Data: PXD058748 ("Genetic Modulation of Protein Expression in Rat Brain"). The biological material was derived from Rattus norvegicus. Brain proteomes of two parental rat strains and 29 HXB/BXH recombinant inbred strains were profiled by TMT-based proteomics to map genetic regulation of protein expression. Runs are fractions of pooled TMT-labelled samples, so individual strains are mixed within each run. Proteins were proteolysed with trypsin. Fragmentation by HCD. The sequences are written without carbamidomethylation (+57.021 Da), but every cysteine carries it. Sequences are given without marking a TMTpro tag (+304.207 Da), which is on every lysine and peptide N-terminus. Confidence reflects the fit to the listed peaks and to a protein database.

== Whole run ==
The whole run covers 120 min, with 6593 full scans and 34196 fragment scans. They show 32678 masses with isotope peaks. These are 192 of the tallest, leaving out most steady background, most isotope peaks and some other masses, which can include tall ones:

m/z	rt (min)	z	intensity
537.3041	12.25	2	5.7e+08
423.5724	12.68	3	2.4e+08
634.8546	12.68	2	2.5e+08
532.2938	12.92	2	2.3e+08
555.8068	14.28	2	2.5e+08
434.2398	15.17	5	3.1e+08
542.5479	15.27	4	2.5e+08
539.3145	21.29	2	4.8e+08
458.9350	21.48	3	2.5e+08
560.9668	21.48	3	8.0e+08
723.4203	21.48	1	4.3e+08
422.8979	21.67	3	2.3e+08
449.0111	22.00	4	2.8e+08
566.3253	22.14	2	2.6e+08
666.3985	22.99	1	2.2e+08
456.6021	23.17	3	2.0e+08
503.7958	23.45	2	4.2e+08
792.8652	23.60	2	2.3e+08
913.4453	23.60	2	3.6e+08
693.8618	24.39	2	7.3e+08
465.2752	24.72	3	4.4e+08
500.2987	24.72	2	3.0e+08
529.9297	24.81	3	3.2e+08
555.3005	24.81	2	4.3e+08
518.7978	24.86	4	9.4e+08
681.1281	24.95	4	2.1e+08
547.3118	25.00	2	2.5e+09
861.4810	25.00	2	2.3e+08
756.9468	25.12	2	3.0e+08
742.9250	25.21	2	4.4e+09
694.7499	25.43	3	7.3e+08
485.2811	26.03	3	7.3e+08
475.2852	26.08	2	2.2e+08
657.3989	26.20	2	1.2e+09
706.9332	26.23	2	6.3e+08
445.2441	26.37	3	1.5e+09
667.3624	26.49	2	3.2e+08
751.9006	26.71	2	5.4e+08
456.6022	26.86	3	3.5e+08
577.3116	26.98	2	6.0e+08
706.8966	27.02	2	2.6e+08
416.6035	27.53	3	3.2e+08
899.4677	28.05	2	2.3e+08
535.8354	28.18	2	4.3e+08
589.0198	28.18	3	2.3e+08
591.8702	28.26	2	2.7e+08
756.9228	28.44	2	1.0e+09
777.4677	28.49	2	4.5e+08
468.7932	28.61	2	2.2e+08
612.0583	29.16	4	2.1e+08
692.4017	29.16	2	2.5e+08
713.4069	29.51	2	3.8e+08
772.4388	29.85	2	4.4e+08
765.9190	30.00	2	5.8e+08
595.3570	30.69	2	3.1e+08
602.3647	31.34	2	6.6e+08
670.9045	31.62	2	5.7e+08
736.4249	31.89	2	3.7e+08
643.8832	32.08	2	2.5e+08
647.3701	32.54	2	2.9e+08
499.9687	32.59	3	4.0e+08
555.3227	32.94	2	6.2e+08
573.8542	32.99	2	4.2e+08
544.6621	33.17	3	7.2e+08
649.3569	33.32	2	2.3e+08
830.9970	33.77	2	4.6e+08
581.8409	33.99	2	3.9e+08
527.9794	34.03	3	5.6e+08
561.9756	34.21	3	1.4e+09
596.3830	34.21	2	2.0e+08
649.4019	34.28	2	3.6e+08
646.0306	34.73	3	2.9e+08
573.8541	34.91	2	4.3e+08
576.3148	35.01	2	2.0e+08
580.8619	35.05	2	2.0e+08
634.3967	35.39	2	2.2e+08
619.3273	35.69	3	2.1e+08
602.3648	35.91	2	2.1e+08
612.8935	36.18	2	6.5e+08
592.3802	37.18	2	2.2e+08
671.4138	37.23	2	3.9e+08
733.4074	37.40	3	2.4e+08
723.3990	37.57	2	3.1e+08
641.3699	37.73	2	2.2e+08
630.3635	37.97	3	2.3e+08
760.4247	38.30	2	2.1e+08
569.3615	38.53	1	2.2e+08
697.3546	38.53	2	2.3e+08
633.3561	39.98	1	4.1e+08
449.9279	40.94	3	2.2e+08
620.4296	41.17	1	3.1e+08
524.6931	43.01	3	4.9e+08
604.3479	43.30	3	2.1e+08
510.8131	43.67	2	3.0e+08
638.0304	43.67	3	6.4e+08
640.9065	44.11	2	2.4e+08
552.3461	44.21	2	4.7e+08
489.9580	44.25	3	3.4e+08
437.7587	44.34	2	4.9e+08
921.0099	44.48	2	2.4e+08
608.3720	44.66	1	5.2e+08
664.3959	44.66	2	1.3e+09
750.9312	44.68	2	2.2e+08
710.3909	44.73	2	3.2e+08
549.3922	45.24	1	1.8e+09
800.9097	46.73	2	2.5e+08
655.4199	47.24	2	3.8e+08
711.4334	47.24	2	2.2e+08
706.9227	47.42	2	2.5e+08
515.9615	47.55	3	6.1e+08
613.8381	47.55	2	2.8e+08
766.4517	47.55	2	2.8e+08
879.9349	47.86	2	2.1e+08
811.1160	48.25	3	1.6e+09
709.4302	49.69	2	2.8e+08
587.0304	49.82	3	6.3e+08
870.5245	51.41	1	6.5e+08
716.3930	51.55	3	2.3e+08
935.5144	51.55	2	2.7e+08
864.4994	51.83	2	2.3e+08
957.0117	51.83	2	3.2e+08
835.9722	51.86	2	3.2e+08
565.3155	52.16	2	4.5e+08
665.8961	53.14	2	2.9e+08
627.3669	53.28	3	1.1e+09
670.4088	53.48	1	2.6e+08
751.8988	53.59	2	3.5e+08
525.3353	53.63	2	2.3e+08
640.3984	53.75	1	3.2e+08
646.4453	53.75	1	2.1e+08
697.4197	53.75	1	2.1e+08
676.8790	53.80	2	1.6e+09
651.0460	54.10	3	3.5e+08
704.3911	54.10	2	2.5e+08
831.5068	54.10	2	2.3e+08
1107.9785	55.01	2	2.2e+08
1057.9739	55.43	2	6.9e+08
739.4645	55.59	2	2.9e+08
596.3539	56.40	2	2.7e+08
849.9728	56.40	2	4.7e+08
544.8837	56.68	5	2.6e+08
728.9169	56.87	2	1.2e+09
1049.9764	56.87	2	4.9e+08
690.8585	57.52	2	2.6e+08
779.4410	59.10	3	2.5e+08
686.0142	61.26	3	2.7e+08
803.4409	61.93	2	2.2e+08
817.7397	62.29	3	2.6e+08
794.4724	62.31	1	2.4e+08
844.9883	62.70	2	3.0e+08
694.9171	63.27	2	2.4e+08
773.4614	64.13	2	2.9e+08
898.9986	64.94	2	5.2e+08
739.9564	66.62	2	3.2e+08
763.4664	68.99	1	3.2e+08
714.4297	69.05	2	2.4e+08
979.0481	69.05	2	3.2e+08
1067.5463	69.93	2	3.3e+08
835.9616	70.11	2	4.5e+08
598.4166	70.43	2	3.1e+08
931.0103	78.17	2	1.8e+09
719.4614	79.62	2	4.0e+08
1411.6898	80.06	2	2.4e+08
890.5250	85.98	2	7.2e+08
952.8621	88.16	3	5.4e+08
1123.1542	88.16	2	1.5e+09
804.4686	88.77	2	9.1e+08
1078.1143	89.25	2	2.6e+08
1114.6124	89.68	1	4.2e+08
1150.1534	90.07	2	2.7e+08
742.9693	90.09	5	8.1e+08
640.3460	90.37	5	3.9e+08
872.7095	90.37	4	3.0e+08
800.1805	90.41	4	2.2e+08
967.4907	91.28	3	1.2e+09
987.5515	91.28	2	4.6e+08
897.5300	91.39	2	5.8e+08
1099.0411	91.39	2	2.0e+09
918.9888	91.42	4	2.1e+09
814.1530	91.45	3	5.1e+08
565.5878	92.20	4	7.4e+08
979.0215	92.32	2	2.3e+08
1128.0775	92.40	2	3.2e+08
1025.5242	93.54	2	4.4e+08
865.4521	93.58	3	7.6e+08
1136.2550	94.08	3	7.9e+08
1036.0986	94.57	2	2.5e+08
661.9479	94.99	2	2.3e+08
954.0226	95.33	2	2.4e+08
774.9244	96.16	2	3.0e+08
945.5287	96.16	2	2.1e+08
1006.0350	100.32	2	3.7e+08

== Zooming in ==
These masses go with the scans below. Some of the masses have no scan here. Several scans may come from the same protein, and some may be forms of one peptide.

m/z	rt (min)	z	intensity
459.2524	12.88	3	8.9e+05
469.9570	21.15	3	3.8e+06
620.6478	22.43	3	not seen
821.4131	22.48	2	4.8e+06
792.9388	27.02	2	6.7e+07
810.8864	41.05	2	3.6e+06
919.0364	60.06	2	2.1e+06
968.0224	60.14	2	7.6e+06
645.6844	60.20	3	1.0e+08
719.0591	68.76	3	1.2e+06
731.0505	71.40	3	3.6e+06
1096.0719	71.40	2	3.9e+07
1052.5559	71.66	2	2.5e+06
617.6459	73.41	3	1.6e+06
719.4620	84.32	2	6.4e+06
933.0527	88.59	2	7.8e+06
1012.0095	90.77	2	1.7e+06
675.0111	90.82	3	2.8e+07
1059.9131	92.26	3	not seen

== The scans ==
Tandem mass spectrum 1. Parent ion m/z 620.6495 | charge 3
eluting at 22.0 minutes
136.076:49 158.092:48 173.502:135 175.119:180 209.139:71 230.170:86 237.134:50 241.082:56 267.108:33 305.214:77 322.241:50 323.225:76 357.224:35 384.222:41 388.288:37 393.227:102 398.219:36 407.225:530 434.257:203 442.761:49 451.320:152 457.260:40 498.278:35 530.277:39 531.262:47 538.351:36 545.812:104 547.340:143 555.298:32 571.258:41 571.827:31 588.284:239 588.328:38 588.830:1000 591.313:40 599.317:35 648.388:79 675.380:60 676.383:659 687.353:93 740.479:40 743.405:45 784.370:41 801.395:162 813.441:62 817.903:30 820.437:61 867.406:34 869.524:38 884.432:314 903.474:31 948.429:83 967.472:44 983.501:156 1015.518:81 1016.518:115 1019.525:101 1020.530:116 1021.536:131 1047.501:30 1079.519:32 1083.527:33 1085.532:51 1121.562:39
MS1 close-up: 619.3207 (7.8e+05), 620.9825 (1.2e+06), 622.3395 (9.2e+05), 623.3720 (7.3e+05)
Putative peptide: EIEHVM[Oxidation]NVGNQNR - 99%
Fragment ions: b3 (676.38) | b4^2 (407.23) | y8-64 (884.43) | y5 (588.28) | b1 (434.26) | y1 (175.12) | y7 (801.40) | y9-64 (983.50) | b2 (547.34) | y6 (687.35) | y8 (948.43) | a3 (648.39) | intact tag (305.21) | HV-28 internal (209.14) | b4 (813.44) | HV internal (237.13) | y1-17 (158.09) | y4 (531.26) | y7-17 (784.37) | y5-17 (571.26) | b6^2 (530.28) | b4-18^2 (398.22) | precursor-64^3 (599.32) | EH internal (267.11) | y9 (1047.50)

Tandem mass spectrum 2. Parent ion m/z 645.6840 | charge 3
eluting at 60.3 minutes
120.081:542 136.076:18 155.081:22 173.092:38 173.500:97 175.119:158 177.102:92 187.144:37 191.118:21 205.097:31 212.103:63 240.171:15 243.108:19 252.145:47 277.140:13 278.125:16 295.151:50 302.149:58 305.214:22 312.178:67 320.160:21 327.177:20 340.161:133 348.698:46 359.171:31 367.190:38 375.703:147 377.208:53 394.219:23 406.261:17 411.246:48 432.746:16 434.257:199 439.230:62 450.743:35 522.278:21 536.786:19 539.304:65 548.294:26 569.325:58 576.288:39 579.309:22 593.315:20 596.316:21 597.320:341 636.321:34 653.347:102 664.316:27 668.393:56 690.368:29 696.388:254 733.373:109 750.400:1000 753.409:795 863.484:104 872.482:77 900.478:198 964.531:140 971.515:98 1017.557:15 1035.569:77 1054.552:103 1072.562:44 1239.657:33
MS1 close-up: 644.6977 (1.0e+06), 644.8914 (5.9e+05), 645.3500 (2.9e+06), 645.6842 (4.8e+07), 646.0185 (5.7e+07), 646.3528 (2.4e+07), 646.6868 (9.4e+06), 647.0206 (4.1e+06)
Putative peptide: EYVGFATLPNQVHR - 99%
Fragment ions: y6 (750.40) | b4 (753.41) | imm. F (120.08) | b2 (597.32) | b3 (696.39) | b1 (434.26) | b5 (900.48) | y1 (175.12) | y6^2 (375.70) | y8 (964.53) | PNQ internal (340.16) | y6-17 (733.37) | y7 (863.48) | b7-18 (1054.55) | y5 (653.35) | b6 (971.52) | GF-28 internal (177.10) | a5 (872.48) | y9 (1035.57) | y2 (312.18) | y4 (539.30) | PN internal (212.10) | PNQV internal (439.23) | a2 (569.33) | a3 (668.39) | y2-17 (295.15) | y3 (411.25) | b7 (1072.56) | PNQVH internal (576.29) | AT internal (173.09) | y6-17^2 (367.19) | y5-17 (636.32) | y11 (1239.66) | GF internal (205.10) | y3-17 (394.22) | b2-18 (579.31) | AT-18 internal (155.08) | intact tag (305.21) | YVG internal (320.16) | y4-17 (522.28) | y5^2 (327.18) | NQ internal (243.11) | imm. Y (136.08) | a1 (406.26) | y9-18 (1017.56)

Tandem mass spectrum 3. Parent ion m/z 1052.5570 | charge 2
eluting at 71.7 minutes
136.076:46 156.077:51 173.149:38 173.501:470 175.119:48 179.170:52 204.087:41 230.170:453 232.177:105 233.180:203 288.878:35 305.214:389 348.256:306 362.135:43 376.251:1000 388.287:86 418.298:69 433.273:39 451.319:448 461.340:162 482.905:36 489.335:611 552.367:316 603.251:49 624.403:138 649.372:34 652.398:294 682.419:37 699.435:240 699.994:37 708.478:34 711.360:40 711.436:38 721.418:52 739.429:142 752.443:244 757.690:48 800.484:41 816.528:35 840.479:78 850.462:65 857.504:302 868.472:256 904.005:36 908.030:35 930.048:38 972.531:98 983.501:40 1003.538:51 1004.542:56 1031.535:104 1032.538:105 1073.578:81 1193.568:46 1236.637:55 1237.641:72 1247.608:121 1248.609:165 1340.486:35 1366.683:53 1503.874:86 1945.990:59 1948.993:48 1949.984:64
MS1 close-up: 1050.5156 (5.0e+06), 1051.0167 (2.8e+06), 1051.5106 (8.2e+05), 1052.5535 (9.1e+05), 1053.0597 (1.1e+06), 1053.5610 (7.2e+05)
Putative peptide: ALYSEYTDGTFTK - 99%
Fragment ions: b1 (376.25) | b2 (489.34) | y1 (451.32) | intact tag (305.21) | y2 (552.37) | a1 (348.26) | y5 (857.50) | b3 (652.40) | b5 (868.47) | y3 (699.44) | b8 isotope (1248.61) | a2 (461.34) | b4 (739.43) | a3 (624.40) | b8 (1247.61) | b6 isotope (1032.54) | b6 (1031.54) | y6 (972.53) | y7 (1073.58) | y5-17 (840.48) | y8 isotope (1237.64) | b5-18 (850.46) | a6 isotope (1004.54) | y8 (1236.64) | b4-18 (721.42) | a6 (1003.54) | imm. Y (136.08) | y4 (800.48) | a4 (711.44)

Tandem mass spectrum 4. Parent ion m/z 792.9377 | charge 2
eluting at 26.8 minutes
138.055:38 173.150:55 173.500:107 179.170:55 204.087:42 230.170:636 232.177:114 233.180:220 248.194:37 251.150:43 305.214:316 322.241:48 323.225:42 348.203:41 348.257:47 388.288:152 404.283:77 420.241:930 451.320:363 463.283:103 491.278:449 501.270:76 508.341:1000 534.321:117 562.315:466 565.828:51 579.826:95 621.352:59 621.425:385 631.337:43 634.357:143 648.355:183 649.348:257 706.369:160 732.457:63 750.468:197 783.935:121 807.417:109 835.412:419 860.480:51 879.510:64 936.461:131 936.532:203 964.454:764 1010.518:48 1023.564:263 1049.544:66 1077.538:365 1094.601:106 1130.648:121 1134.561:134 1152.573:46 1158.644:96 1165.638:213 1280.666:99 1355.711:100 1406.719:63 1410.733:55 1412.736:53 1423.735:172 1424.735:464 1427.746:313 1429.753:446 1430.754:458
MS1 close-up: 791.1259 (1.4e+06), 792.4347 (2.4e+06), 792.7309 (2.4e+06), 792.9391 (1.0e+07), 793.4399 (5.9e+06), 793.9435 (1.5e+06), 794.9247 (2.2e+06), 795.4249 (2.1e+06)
Putative peptide: DAASGEEIGK - 99%
Fragment ions: y2 (508.34) | b1 (420.24) | b7 (964.45) | b3 (562.32) | b2 (491.28) | b6 (835.41) | y3 (621.43) | b8 (1077.54) | y1 (451.32) | intact tag (305.21) | y7 (1023.56) | b4 (649.35) | y9 (1165.64) | y6 (936.53) | y4 (750.47) | b5 (706.37) | b9 (1134.56) | a7 (936.46) | precursor-18^2 (783.94) | a3 (534.32) | a6 (807.42) | y8 (1094.60) | a2 (463.28) | a8 (1049.54) | y5 (879.51) | y4-18 (732.46) | a4 (621.35) | b4-18 (631.34)

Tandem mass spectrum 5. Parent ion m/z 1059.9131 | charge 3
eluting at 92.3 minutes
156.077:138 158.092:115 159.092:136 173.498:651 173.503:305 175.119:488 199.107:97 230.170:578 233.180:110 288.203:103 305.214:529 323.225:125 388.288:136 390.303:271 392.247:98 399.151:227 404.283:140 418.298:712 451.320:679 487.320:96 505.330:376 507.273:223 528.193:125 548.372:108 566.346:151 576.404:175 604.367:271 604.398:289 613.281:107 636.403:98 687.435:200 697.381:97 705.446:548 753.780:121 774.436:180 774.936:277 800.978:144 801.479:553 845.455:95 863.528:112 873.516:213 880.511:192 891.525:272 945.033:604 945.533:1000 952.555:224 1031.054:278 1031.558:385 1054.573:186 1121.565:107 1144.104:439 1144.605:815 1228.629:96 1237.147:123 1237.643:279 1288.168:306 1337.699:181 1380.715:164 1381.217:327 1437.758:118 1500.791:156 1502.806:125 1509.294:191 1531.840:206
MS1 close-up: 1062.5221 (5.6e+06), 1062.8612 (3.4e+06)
Putative peptide: LSVTWPEGDELVPNEVRPAGTPIGALR - 99%
Fragment ions: y18^2 isotope (945.53) | y22^2 isotope (1144.61) | b1 (418.30) | y18^2 (945.03) | b4 (705.45) | intact tag (305.21) | y1 (175.12) | y22^2 (1144.10) | y20^2 isotope (1031.56) | b2 (505.33) | y26^2 isotope (1381.22) | b3 (604.40) | y23^2 isotope (1237.64) | y20^2 (1031.05) | y15^2 isotope (774.94) | b5 (891.53) | a1 (390.30) | y12^2 (604.37) | PEGD internal (399.15) | y10 (952.56) | b5-18 (873.52) | b4-18 (687.44) | y17^2 (880.51) | y15^2 (774.44) | a3 (576.40) | y26^2 (1380.72) | imm. W (159.09) | PEGDE internal (528.19) | y23^2 (1237.15) | y1-17 (158.09) | a5 (863.53) | y2 (288.20) | y23-17^2 (1228.63) | b2-18 (487.32)

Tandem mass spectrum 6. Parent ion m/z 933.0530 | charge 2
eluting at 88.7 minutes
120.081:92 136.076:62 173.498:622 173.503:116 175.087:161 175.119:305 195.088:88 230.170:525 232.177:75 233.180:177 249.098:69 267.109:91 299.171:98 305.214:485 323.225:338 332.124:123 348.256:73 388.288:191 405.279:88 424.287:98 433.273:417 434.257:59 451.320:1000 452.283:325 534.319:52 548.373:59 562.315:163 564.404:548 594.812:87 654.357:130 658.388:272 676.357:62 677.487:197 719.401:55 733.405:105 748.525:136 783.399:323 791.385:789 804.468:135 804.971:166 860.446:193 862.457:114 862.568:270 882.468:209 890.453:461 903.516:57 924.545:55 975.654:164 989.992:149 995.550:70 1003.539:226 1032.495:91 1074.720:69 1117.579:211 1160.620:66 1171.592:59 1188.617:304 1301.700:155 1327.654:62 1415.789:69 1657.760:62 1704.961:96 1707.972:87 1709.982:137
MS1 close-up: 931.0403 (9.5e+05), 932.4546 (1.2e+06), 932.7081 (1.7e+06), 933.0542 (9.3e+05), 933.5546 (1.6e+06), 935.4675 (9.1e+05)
Putative peptide: QENDVINAILK - 99%
Fragment ions: y1 (451.32) | b4 (791.39) | y2 (564.40) | intact tag (305.21) | b5 (890.45) | b1 (433.27) | b8 (1188.62) | y5 (862.57) | b6 (1003.54) | b7 (1117.58) | y3 (677.49) | y6 (975.65) | b2 (562.32) | b9 (1301.70) | y4 (748.53) | a5 (862.46) | INA internal (299.17) | a1 (405.28) | y7 (1074.72) | a8 (1160.62) | b3 (676.36) | b8-17 (1171.59) | precursor-17^2 (924.55) | a2 (534.32)

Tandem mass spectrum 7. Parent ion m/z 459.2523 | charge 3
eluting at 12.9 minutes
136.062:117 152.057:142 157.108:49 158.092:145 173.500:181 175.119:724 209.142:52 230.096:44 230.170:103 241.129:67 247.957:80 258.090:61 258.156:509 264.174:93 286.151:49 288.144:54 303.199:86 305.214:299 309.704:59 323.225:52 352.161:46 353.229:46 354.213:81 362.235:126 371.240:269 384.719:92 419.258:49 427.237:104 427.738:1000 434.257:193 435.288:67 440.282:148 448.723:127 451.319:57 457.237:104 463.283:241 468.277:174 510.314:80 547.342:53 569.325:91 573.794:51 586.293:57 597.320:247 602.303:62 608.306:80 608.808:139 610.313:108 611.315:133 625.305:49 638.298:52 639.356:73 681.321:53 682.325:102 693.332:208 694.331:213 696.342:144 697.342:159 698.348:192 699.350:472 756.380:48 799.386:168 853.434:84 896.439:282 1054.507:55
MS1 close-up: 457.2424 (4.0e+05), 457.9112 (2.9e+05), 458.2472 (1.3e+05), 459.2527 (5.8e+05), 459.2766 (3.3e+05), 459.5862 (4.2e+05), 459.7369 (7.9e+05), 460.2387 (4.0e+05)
Putative peptide: GTPCERPVR - 99%
Fragment ions: y1 (175.12) | intact tag (305.21) | y7-17 (896.44) | y3 (371.24) | b2 (463.28) | y6-17 (799.39) | y1-17 (158.09) | y7-17^2 (448.72) | b1 (362.24) | y7^2 (457.24) | y4^2 (264.17) | y3-17 (354.21) | y4-17 (510.31) | y5-17 (639.36) | a2 (435.29) | y1-18 (157.11) | y3-18 (353.23)

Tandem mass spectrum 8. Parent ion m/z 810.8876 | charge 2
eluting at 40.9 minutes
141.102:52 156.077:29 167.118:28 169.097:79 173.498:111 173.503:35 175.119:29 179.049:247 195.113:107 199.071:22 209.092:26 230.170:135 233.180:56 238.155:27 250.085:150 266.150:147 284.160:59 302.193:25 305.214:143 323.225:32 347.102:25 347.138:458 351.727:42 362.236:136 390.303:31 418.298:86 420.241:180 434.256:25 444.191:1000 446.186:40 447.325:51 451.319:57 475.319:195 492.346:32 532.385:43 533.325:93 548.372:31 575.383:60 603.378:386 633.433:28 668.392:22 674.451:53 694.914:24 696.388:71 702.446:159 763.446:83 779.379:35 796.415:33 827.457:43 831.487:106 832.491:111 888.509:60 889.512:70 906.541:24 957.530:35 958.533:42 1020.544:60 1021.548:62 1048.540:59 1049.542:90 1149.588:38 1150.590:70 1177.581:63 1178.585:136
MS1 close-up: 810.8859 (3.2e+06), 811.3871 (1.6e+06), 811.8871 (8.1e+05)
Putative peptide: GLQVEGCEPPAC - 99%
Fragment ions: y4 (444.19) | y3 (347.14) | b3 (603.38) | y1 (179.05) | b2 (475.32) | b4 (702.45) | y2 (250.09) | PPA internal (266.15) | intact tag (305.21) | b1 (362.24) | b5 isotope (832.49) | PP internal (195.11) | b5 (831.49) | PA internal (169.10) | b8 (1177.58) | a7 isotope (1021.55) | a7 (1020.54) | a3 (575.38) | b6 (888.51) | b7 (1048.54) | a4 (674.45) | PA-28 internal (141.10) | a2 (447.33) | a8 (1149.59) | PP-28 internal (167.12) | EGC internal (347.10)

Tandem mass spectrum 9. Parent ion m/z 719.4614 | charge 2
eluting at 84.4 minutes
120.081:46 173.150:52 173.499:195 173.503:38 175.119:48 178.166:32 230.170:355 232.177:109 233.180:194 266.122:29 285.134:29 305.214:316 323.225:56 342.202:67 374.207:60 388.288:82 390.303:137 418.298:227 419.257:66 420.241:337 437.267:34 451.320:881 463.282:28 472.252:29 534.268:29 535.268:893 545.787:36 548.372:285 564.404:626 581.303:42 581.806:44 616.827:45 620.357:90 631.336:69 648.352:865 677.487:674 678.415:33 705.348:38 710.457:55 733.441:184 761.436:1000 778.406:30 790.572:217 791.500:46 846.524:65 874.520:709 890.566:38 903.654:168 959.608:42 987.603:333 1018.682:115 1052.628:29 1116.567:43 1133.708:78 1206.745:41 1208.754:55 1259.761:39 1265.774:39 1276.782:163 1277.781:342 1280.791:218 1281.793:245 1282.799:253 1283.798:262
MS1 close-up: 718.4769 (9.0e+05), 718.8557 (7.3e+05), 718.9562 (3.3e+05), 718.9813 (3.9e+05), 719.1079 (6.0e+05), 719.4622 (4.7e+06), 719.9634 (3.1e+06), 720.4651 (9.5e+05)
Putative peptide: DDLILLK - 95%
Fragment ions: b4 (761.44) | b2 (535.27) | y1 (451.32) | b3 (648.35) | b5 (874.52) | y3 (677.49) | y2 (564.40) | b1 (420.24) | b6 (987.60) | intact tag (305.21) | y4 (790.57) | a4 (733.44) | y5 (903.65) | y6 (1018.68) | a3 (620.36) | DLI internal (342.20) | a5 (846.52) | precursor-18^2 (710.46) | a6 (959.61)

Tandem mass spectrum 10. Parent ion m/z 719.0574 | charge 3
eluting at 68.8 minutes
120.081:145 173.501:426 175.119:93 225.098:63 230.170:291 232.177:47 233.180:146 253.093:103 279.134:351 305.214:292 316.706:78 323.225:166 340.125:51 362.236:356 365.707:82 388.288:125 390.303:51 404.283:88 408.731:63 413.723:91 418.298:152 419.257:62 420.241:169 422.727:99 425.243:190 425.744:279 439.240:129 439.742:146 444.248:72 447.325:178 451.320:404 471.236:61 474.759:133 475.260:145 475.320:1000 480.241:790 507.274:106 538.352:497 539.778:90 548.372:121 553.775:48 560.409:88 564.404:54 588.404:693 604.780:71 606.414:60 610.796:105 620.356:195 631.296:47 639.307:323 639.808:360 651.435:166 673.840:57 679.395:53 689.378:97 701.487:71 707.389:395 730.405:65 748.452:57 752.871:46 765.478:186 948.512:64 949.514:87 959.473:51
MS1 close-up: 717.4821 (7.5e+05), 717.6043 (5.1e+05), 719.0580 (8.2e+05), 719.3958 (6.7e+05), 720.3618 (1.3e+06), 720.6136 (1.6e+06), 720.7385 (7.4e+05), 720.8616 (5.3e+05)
Putative peptide: DSLSHDFNGLNLSK - 99%
Fragment ions: b6^2 (480.24) | y2 (538.35) | y1 (451.32) | b4 (707.39) | b9^2 isotope (639.81) | b9^2 (639.31) | intact tag (305.21) | b3 (620.36) | y4 (765.48) | b1 (420.24) | y3 (651.44) | imm. F (120.08) | b2 (507.27) | b8^2 (610.80) | b5^2 (422.73) | b4-18 (689.38) | b5-18^2 (413.72) | b6-18^2 (471.24) | y4-17 (748.45) | a4 (679.40) | b6 (959.47) | SHD internal (340.13) | b7^2 (553.78) | b11^2 (752.87)

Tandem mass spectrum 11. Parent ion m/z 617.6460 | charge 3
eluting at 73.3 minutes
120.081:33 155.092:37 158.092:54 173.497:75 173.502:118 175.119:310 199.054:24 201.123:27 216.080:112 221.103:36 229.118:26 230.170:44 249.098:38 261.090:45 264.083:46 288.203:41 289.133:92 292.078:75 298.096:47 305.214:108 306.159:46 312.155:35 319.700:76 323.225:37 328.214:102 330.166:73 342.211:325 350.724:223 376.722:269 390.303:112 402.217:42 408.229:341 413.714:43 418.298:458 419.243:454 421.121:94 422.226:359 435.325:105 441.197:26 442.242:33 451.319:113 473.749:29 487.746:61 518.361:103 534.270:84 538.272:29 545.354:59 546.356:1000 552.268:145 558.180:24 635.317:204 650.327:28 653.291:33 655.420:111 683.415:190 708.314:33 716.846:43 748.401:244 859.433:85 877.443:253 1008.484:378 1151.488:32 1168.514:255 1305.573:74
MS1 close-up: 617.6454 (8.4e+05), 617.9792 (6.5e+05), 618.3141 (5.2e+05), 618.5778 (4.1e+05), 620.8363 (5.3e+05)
Putative peptide: LQHCMELTDLMR - 99%
Fragment ions: b2 (546.36) | b1 (418.30) | y3 (419.24) | y8 (1008.48) | b4^2 (422.23) | b3^2 (342.21) | y1 (175.12) | y9 (1168.51) | y7 (877.44) | y6 (748.40) | y5 (635.32) | b3 (683.42) | b6^2 (552.27) | a1 (390.30) | a3 (655.42) | intact tag (305.21) | a2 (518.36) | CME internal (421.12) | y2-17 (289.13) | y7-18 (859.43) | y4 (534.27) | CM internal (292.08) | y10 (1305.57) | LTD internal (330.17) | b5^2 (487.75) | y1-17 (158.09) | HC internal (298.10) | y2 (306.16) | CM-28 internal (264.08) | ME internal (261.09) | b9^2 (716.85) | b4-17^2 (413.71) | y3-17 (402.22) | LTD-18 internal (312.16) | y10^2 (653.29) | y11-18^2 (708.31) | y9-17 (1151.49) | b8-18^2 (650.33) | DL-28 internal (201.12) | DL internal (229.12) | HCME internal (558.18)

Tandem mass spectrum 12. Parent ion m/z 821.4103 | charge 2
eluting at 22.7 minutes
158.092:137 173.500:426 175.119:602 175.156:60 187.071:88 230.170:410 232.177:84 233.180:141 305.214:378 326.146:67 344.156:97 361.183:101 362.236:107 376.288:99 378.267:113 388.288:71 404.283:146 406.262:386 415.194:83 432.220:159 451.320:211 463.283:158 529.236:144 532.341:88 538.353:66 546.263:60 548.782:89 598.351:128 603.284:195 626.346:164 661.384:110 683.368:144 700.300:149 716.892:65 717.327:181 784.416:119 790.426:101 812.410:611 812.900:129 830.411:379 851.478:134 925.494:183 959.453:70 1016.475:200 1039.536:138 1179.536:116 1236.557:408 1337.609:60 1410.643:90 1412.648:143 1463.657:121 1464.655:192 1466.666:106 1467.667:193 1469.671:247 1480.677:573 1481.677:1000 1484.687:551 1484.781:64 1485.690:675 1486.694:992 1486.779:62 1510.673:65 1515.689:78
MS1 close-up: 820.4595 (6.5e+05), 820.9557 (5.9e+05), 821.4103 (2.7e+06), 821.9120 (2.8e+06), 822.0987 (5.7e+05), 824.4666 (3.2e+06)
Putative peptide: TGYGEINGNAGER - 99%
Fragment ions: b5 (812.41) | y1 (175.12) | y12 (1236.56) | b1 (406.26) | y8 (830.41) | intact tag (305.21) | y10 (1016.48) | y6 (603.28) | b6 (925.49) | y7 (717.33) | b3 (626.35) | y4 (432.22) | b2 (463.28) | y7-17 (700.30) | b4 (683.37) | y5-17 (529.24) | b7 (1039.54) | y1-17 (158.09) | precursor-17^2 (812.90) | a3 (598.35) | a5 (784.42) | y11 (1179.54) | a1 (378.27) | y3 (361.18) | y3-17 (344.16) | y4-17 (415.19) | y9 (959.45) | y5 (546.26)

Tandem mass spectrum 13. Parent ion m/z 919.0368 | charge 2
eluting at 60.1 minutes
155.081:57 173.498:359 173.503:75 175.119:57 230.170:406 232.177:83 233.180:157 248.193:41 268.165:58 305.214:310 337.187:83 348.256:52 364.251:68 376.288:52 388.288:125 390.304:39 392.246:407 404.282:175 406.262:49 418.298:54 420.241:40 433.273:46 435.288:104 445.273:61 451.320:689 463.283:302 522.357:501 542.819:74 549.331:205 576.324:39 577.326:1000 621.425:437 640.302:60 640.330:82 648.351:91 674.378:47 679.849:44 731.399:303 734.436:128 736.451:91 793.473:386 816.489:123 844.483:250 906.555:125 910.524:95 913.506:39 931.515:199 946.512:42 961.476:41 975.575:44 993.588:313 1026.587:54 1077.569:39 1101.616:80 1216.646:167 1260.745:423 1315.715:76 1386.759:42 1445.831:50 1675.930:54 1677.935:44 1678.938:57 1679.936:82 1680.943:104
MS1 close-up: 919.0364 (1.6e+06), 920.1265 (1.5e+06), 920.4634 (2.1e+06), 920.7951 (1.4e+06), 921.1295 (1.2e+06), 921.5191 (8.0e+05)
Putative peptide: SANPGISIGDVAK - 99%
Fragment ions: b3 (577.33) | y1 (451.32) | y2 (522.36) | y3 (621.43) | y10 (1260.75) | b1 (392.25) | y5 (793.47) | y7 (993.59) | intact tag (305.21) | b5 (731.40) | b2 (463.28) | b6 (844.48) | a3 (549.33) | b7 (931.52) | b10 (1216.65) | y6 (906.56) | a6 (816.49) | a2 (435.29) | precursor-17^2 (910.52) | y4 (736.45) | b9 (1101.62) | b11 (1315.72) | a1 (364.25) | b2-18 (445.27) | PGI internal (268.17) | PG internal (155.08) | b8-18 (1026.59) | y12 (1445.83) | b4 (674.38) | y7-18 (975.58) | b12 (1386.76) | b7-18 (913.51)

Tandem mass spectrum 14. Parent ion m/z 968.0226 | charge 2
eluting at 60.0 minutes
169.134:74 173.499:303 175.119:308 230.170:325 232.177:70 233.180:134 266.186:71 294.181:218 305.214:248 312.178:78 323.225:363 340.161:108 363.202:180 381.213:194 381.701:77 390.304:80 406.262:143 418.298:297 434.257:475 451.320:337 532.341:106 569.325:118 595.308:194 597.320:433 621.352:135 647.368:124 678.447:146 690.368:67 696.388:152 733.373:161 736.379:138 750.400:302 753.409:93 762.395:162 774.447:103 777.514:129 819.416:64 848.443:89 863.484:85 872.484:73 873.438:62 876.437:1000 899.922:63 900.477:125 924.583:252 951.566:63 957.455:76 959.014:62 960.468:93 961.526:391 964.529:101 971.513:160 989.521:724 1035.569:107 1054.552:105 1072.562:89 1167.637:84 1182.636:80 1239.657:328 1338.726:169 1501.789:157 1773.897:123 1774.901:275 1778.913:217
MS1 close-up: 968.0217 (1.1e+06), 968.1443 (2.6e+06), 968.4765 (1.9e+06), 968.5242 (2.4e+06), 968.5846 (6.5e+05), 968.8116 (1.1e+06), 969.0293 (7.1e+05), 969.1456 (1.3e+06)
The same neutral mass as scan 2, in a different charge state and at about the same time. Recurring here: scan 2's b7, y1, y2, y6, y7, y8, y9 and y11.
Putative peptide: EYVGFATLPNQVHR - 99%
Fragment ions: b1 (434.26) | b2 (597.32) | y11 (1239.66) | y1 (175.12) | y6 (750.40) | intact tag (305.21) | y12 (1338.73) | y6-17 (733.37) | b6 (971.51) | y13 (1501.79) | b3 (696.39) | a1 (406.26) | b5 (900.48) | a2 (569.33) | PNQ internal (340.16) | y9 (1035.57) | b7-18 (1054.55) | y8 (964.53) | b4 (753.41) | b7 (1072.56) | y7 (863.48) | b8-18 (1167.64) | y10 (1182.64) | y2 (312.18) | a5 (872.48) | precursor-18^2 (959.01)

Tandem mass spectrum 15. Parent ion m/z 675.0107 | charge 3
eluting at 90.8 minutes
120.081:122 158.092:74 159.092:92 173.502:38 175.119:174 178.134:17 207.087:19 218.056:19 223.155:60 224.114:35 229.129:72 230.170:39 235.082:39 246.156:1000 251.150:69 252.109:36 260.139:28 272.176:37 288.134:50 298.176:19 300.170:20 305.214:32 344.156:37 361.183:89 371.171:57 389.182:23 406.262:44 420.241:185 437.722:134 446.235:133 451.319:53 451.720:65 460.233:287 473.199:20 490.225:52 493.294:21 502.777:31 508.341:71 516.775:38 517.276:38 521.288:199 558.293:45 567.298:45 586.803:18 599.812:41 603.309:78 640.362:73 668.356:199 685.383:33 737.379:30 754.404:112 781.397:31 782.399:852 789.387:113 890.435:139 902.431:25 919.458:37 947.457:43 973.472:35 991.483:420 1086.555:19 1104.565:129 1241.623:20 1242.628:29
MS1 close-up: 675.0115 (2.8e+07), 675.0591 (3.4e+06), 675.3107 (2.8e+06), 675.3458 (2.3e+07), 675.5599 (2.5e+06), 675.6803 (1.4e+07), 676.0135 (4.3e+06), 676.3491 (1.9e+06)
Putative peptide: DTFNHLTTWLEDAR - 99%
Fragment ions: y2 (246.16) | b4 (782.40) | y8 (991.48) | b5^2 (460.23) | b2 (521.29) | b3 (668.36) | b1 (420.24) | y1 (175.12) | y7 (890.44) | y9 (1104.57) | imm. F (120.08) | y6 (789.39) | a4 (754.40) | imm. W (159.09) | y3 (361.18) | y5 (603.31) | y1-17 (158.09) | a3 (640.36) | y2-17 (229.13) | HL internal (251.15) | b5-17^2 (451.72) | HL-28 internal (223.16) | TTW-18 internal (371.17) | y4 (490.23) | TW internal (288.13) | b7-18^2 (558.29) | b7^2 (567.30) | b6^2 isotope (517.28) | b6^2 (516.78) | y3-17 (344.16) | WL-28 internal (272.18) | b5 (919.46) | NH internal (252.11) | y8-18 (973.47) | NH-28 internal (224.11) | intact tag (305.21) | y10 isotope (1242.63) | TW-28 internal (260.14) | b5-17 (902.43) | TTW internal (389.18) | a2 (493.29) | y10 (1241.62) | y4-17 (473.20) | WL internal (300.17) | y9-18 (1086.56)

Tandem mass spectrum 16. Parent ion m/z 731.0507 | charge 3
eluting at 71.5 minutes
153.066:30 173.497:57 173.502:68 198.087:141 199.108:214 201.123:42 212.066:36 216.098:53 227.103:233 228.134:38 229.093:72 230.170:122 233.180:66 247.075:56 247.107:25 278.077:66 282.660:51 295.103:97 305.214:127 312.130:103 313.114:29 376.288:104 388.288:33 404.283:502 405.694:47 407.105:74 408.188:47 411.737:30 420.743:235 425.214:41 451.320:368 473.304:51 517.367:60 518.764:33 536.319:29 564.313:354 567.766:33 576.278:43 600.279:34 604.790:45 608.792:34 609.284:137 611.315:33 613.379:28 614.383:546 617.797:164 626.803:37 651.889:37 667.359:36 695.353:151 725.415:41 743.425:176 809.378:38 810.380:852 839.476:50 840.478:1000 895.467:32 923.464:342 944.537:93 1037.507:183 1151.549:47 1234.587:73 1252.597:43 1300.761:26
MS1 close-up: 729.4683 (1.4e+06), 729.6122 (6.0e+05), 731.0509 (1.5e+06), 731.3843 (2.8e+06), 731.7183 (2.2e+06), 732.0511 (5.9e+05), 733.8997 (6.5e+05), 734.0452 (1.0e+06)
Putative peptide: VCMDLNNTVPEYK - 99%
Fragment ions: y4 (840.48) | b4 (810.38) | y2 (614.38) | b1 (404.28) | y1 (451.32) | b2 (564.31) | b5 (923.46) | y4^2 (420.74) | PE internal (227.10) | PE-28 internal (199.11) | b6 (1037.51) | y3 (743.43) | b3 (695.35) | NT-18 internal (198.09) | intact tag (305.21) | a1 (376.29) | CMD internal (407.11) | b8-18 (1234.59) | NN internal (229.09) | MD internal (247.08) | NT internal (216.10) | b7 (1151.55) | b8 (1252.60) | TV internal (201.12) | y3-18 (725.42) | LN internal (228.13) | a3 (667.36) | a5 (895.47) | y4-18^2 (411.74) | a2 (536.32)

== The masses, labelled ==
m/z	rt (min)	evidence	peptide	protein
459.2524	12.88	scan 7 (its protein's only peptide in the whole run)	GTPCERPVR	Pcyt1a (rests on one peptide)
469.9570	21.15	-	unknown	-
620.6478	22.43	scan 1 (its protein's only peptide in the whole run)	EIEHVM[Oxidation]NVGNQNR	Kif3b (rests on one peptide)
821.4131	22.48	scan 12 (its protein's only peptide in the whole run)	TGYGEINGNAGER	Nufip2 (rests on one peptide)
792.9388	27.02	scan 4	DAASGEEIGK	Thop1
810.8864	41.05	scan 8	GLQVEGCEPPAC	Thop1
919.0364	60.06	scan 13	SANPGISIGDVAK	Hmgb3
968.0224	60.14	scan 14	EYVGFATLPNQVHR	Septin4
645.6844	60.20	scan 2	EYVGFATLPNQVHR	Septin4
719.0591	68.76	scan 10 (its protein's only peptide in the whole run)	DSLSHDFNGLNLSK	Upf2 (rests on one peptide)
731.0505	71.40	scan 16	VCMDLNNTVPEYK	Gda
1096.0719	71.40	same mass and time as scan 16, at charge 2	VCMDLNNTVPEYK	Gda
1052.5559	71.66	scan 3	ALYSEYTDGTFTK	Cp
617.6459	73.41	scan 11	LQHCMELTDLMR	Rmnd1
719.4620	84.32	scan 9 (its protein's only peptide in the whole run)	DDLILLK	Stx17 (rests on one peptide)
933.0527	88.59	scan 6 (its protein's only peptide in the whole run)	QENDVINAILK	Ralgapa1 (rests on one peptide)
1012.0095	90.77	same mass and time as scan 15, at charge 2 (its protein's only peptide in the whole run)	DTFNHLTTWLEDAR	Rab2a (rests on one peptide)
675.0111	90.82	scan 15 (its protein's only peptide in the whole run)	DTFNHLTTWLEDAR	Rab2a (rests on one peptide)
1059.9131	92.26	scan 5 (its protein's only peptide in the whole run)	LSVTWPEGDELVPNEVRPAGTPIGALR	Smchd1 (rests on one peptide)

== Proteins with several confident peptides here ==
- Scans 4 and 8: 2 peptides of Thimet oligopeptidase (Thop1, P24155). These scans cover residues 401-410 and 676-687 of its 687 residues.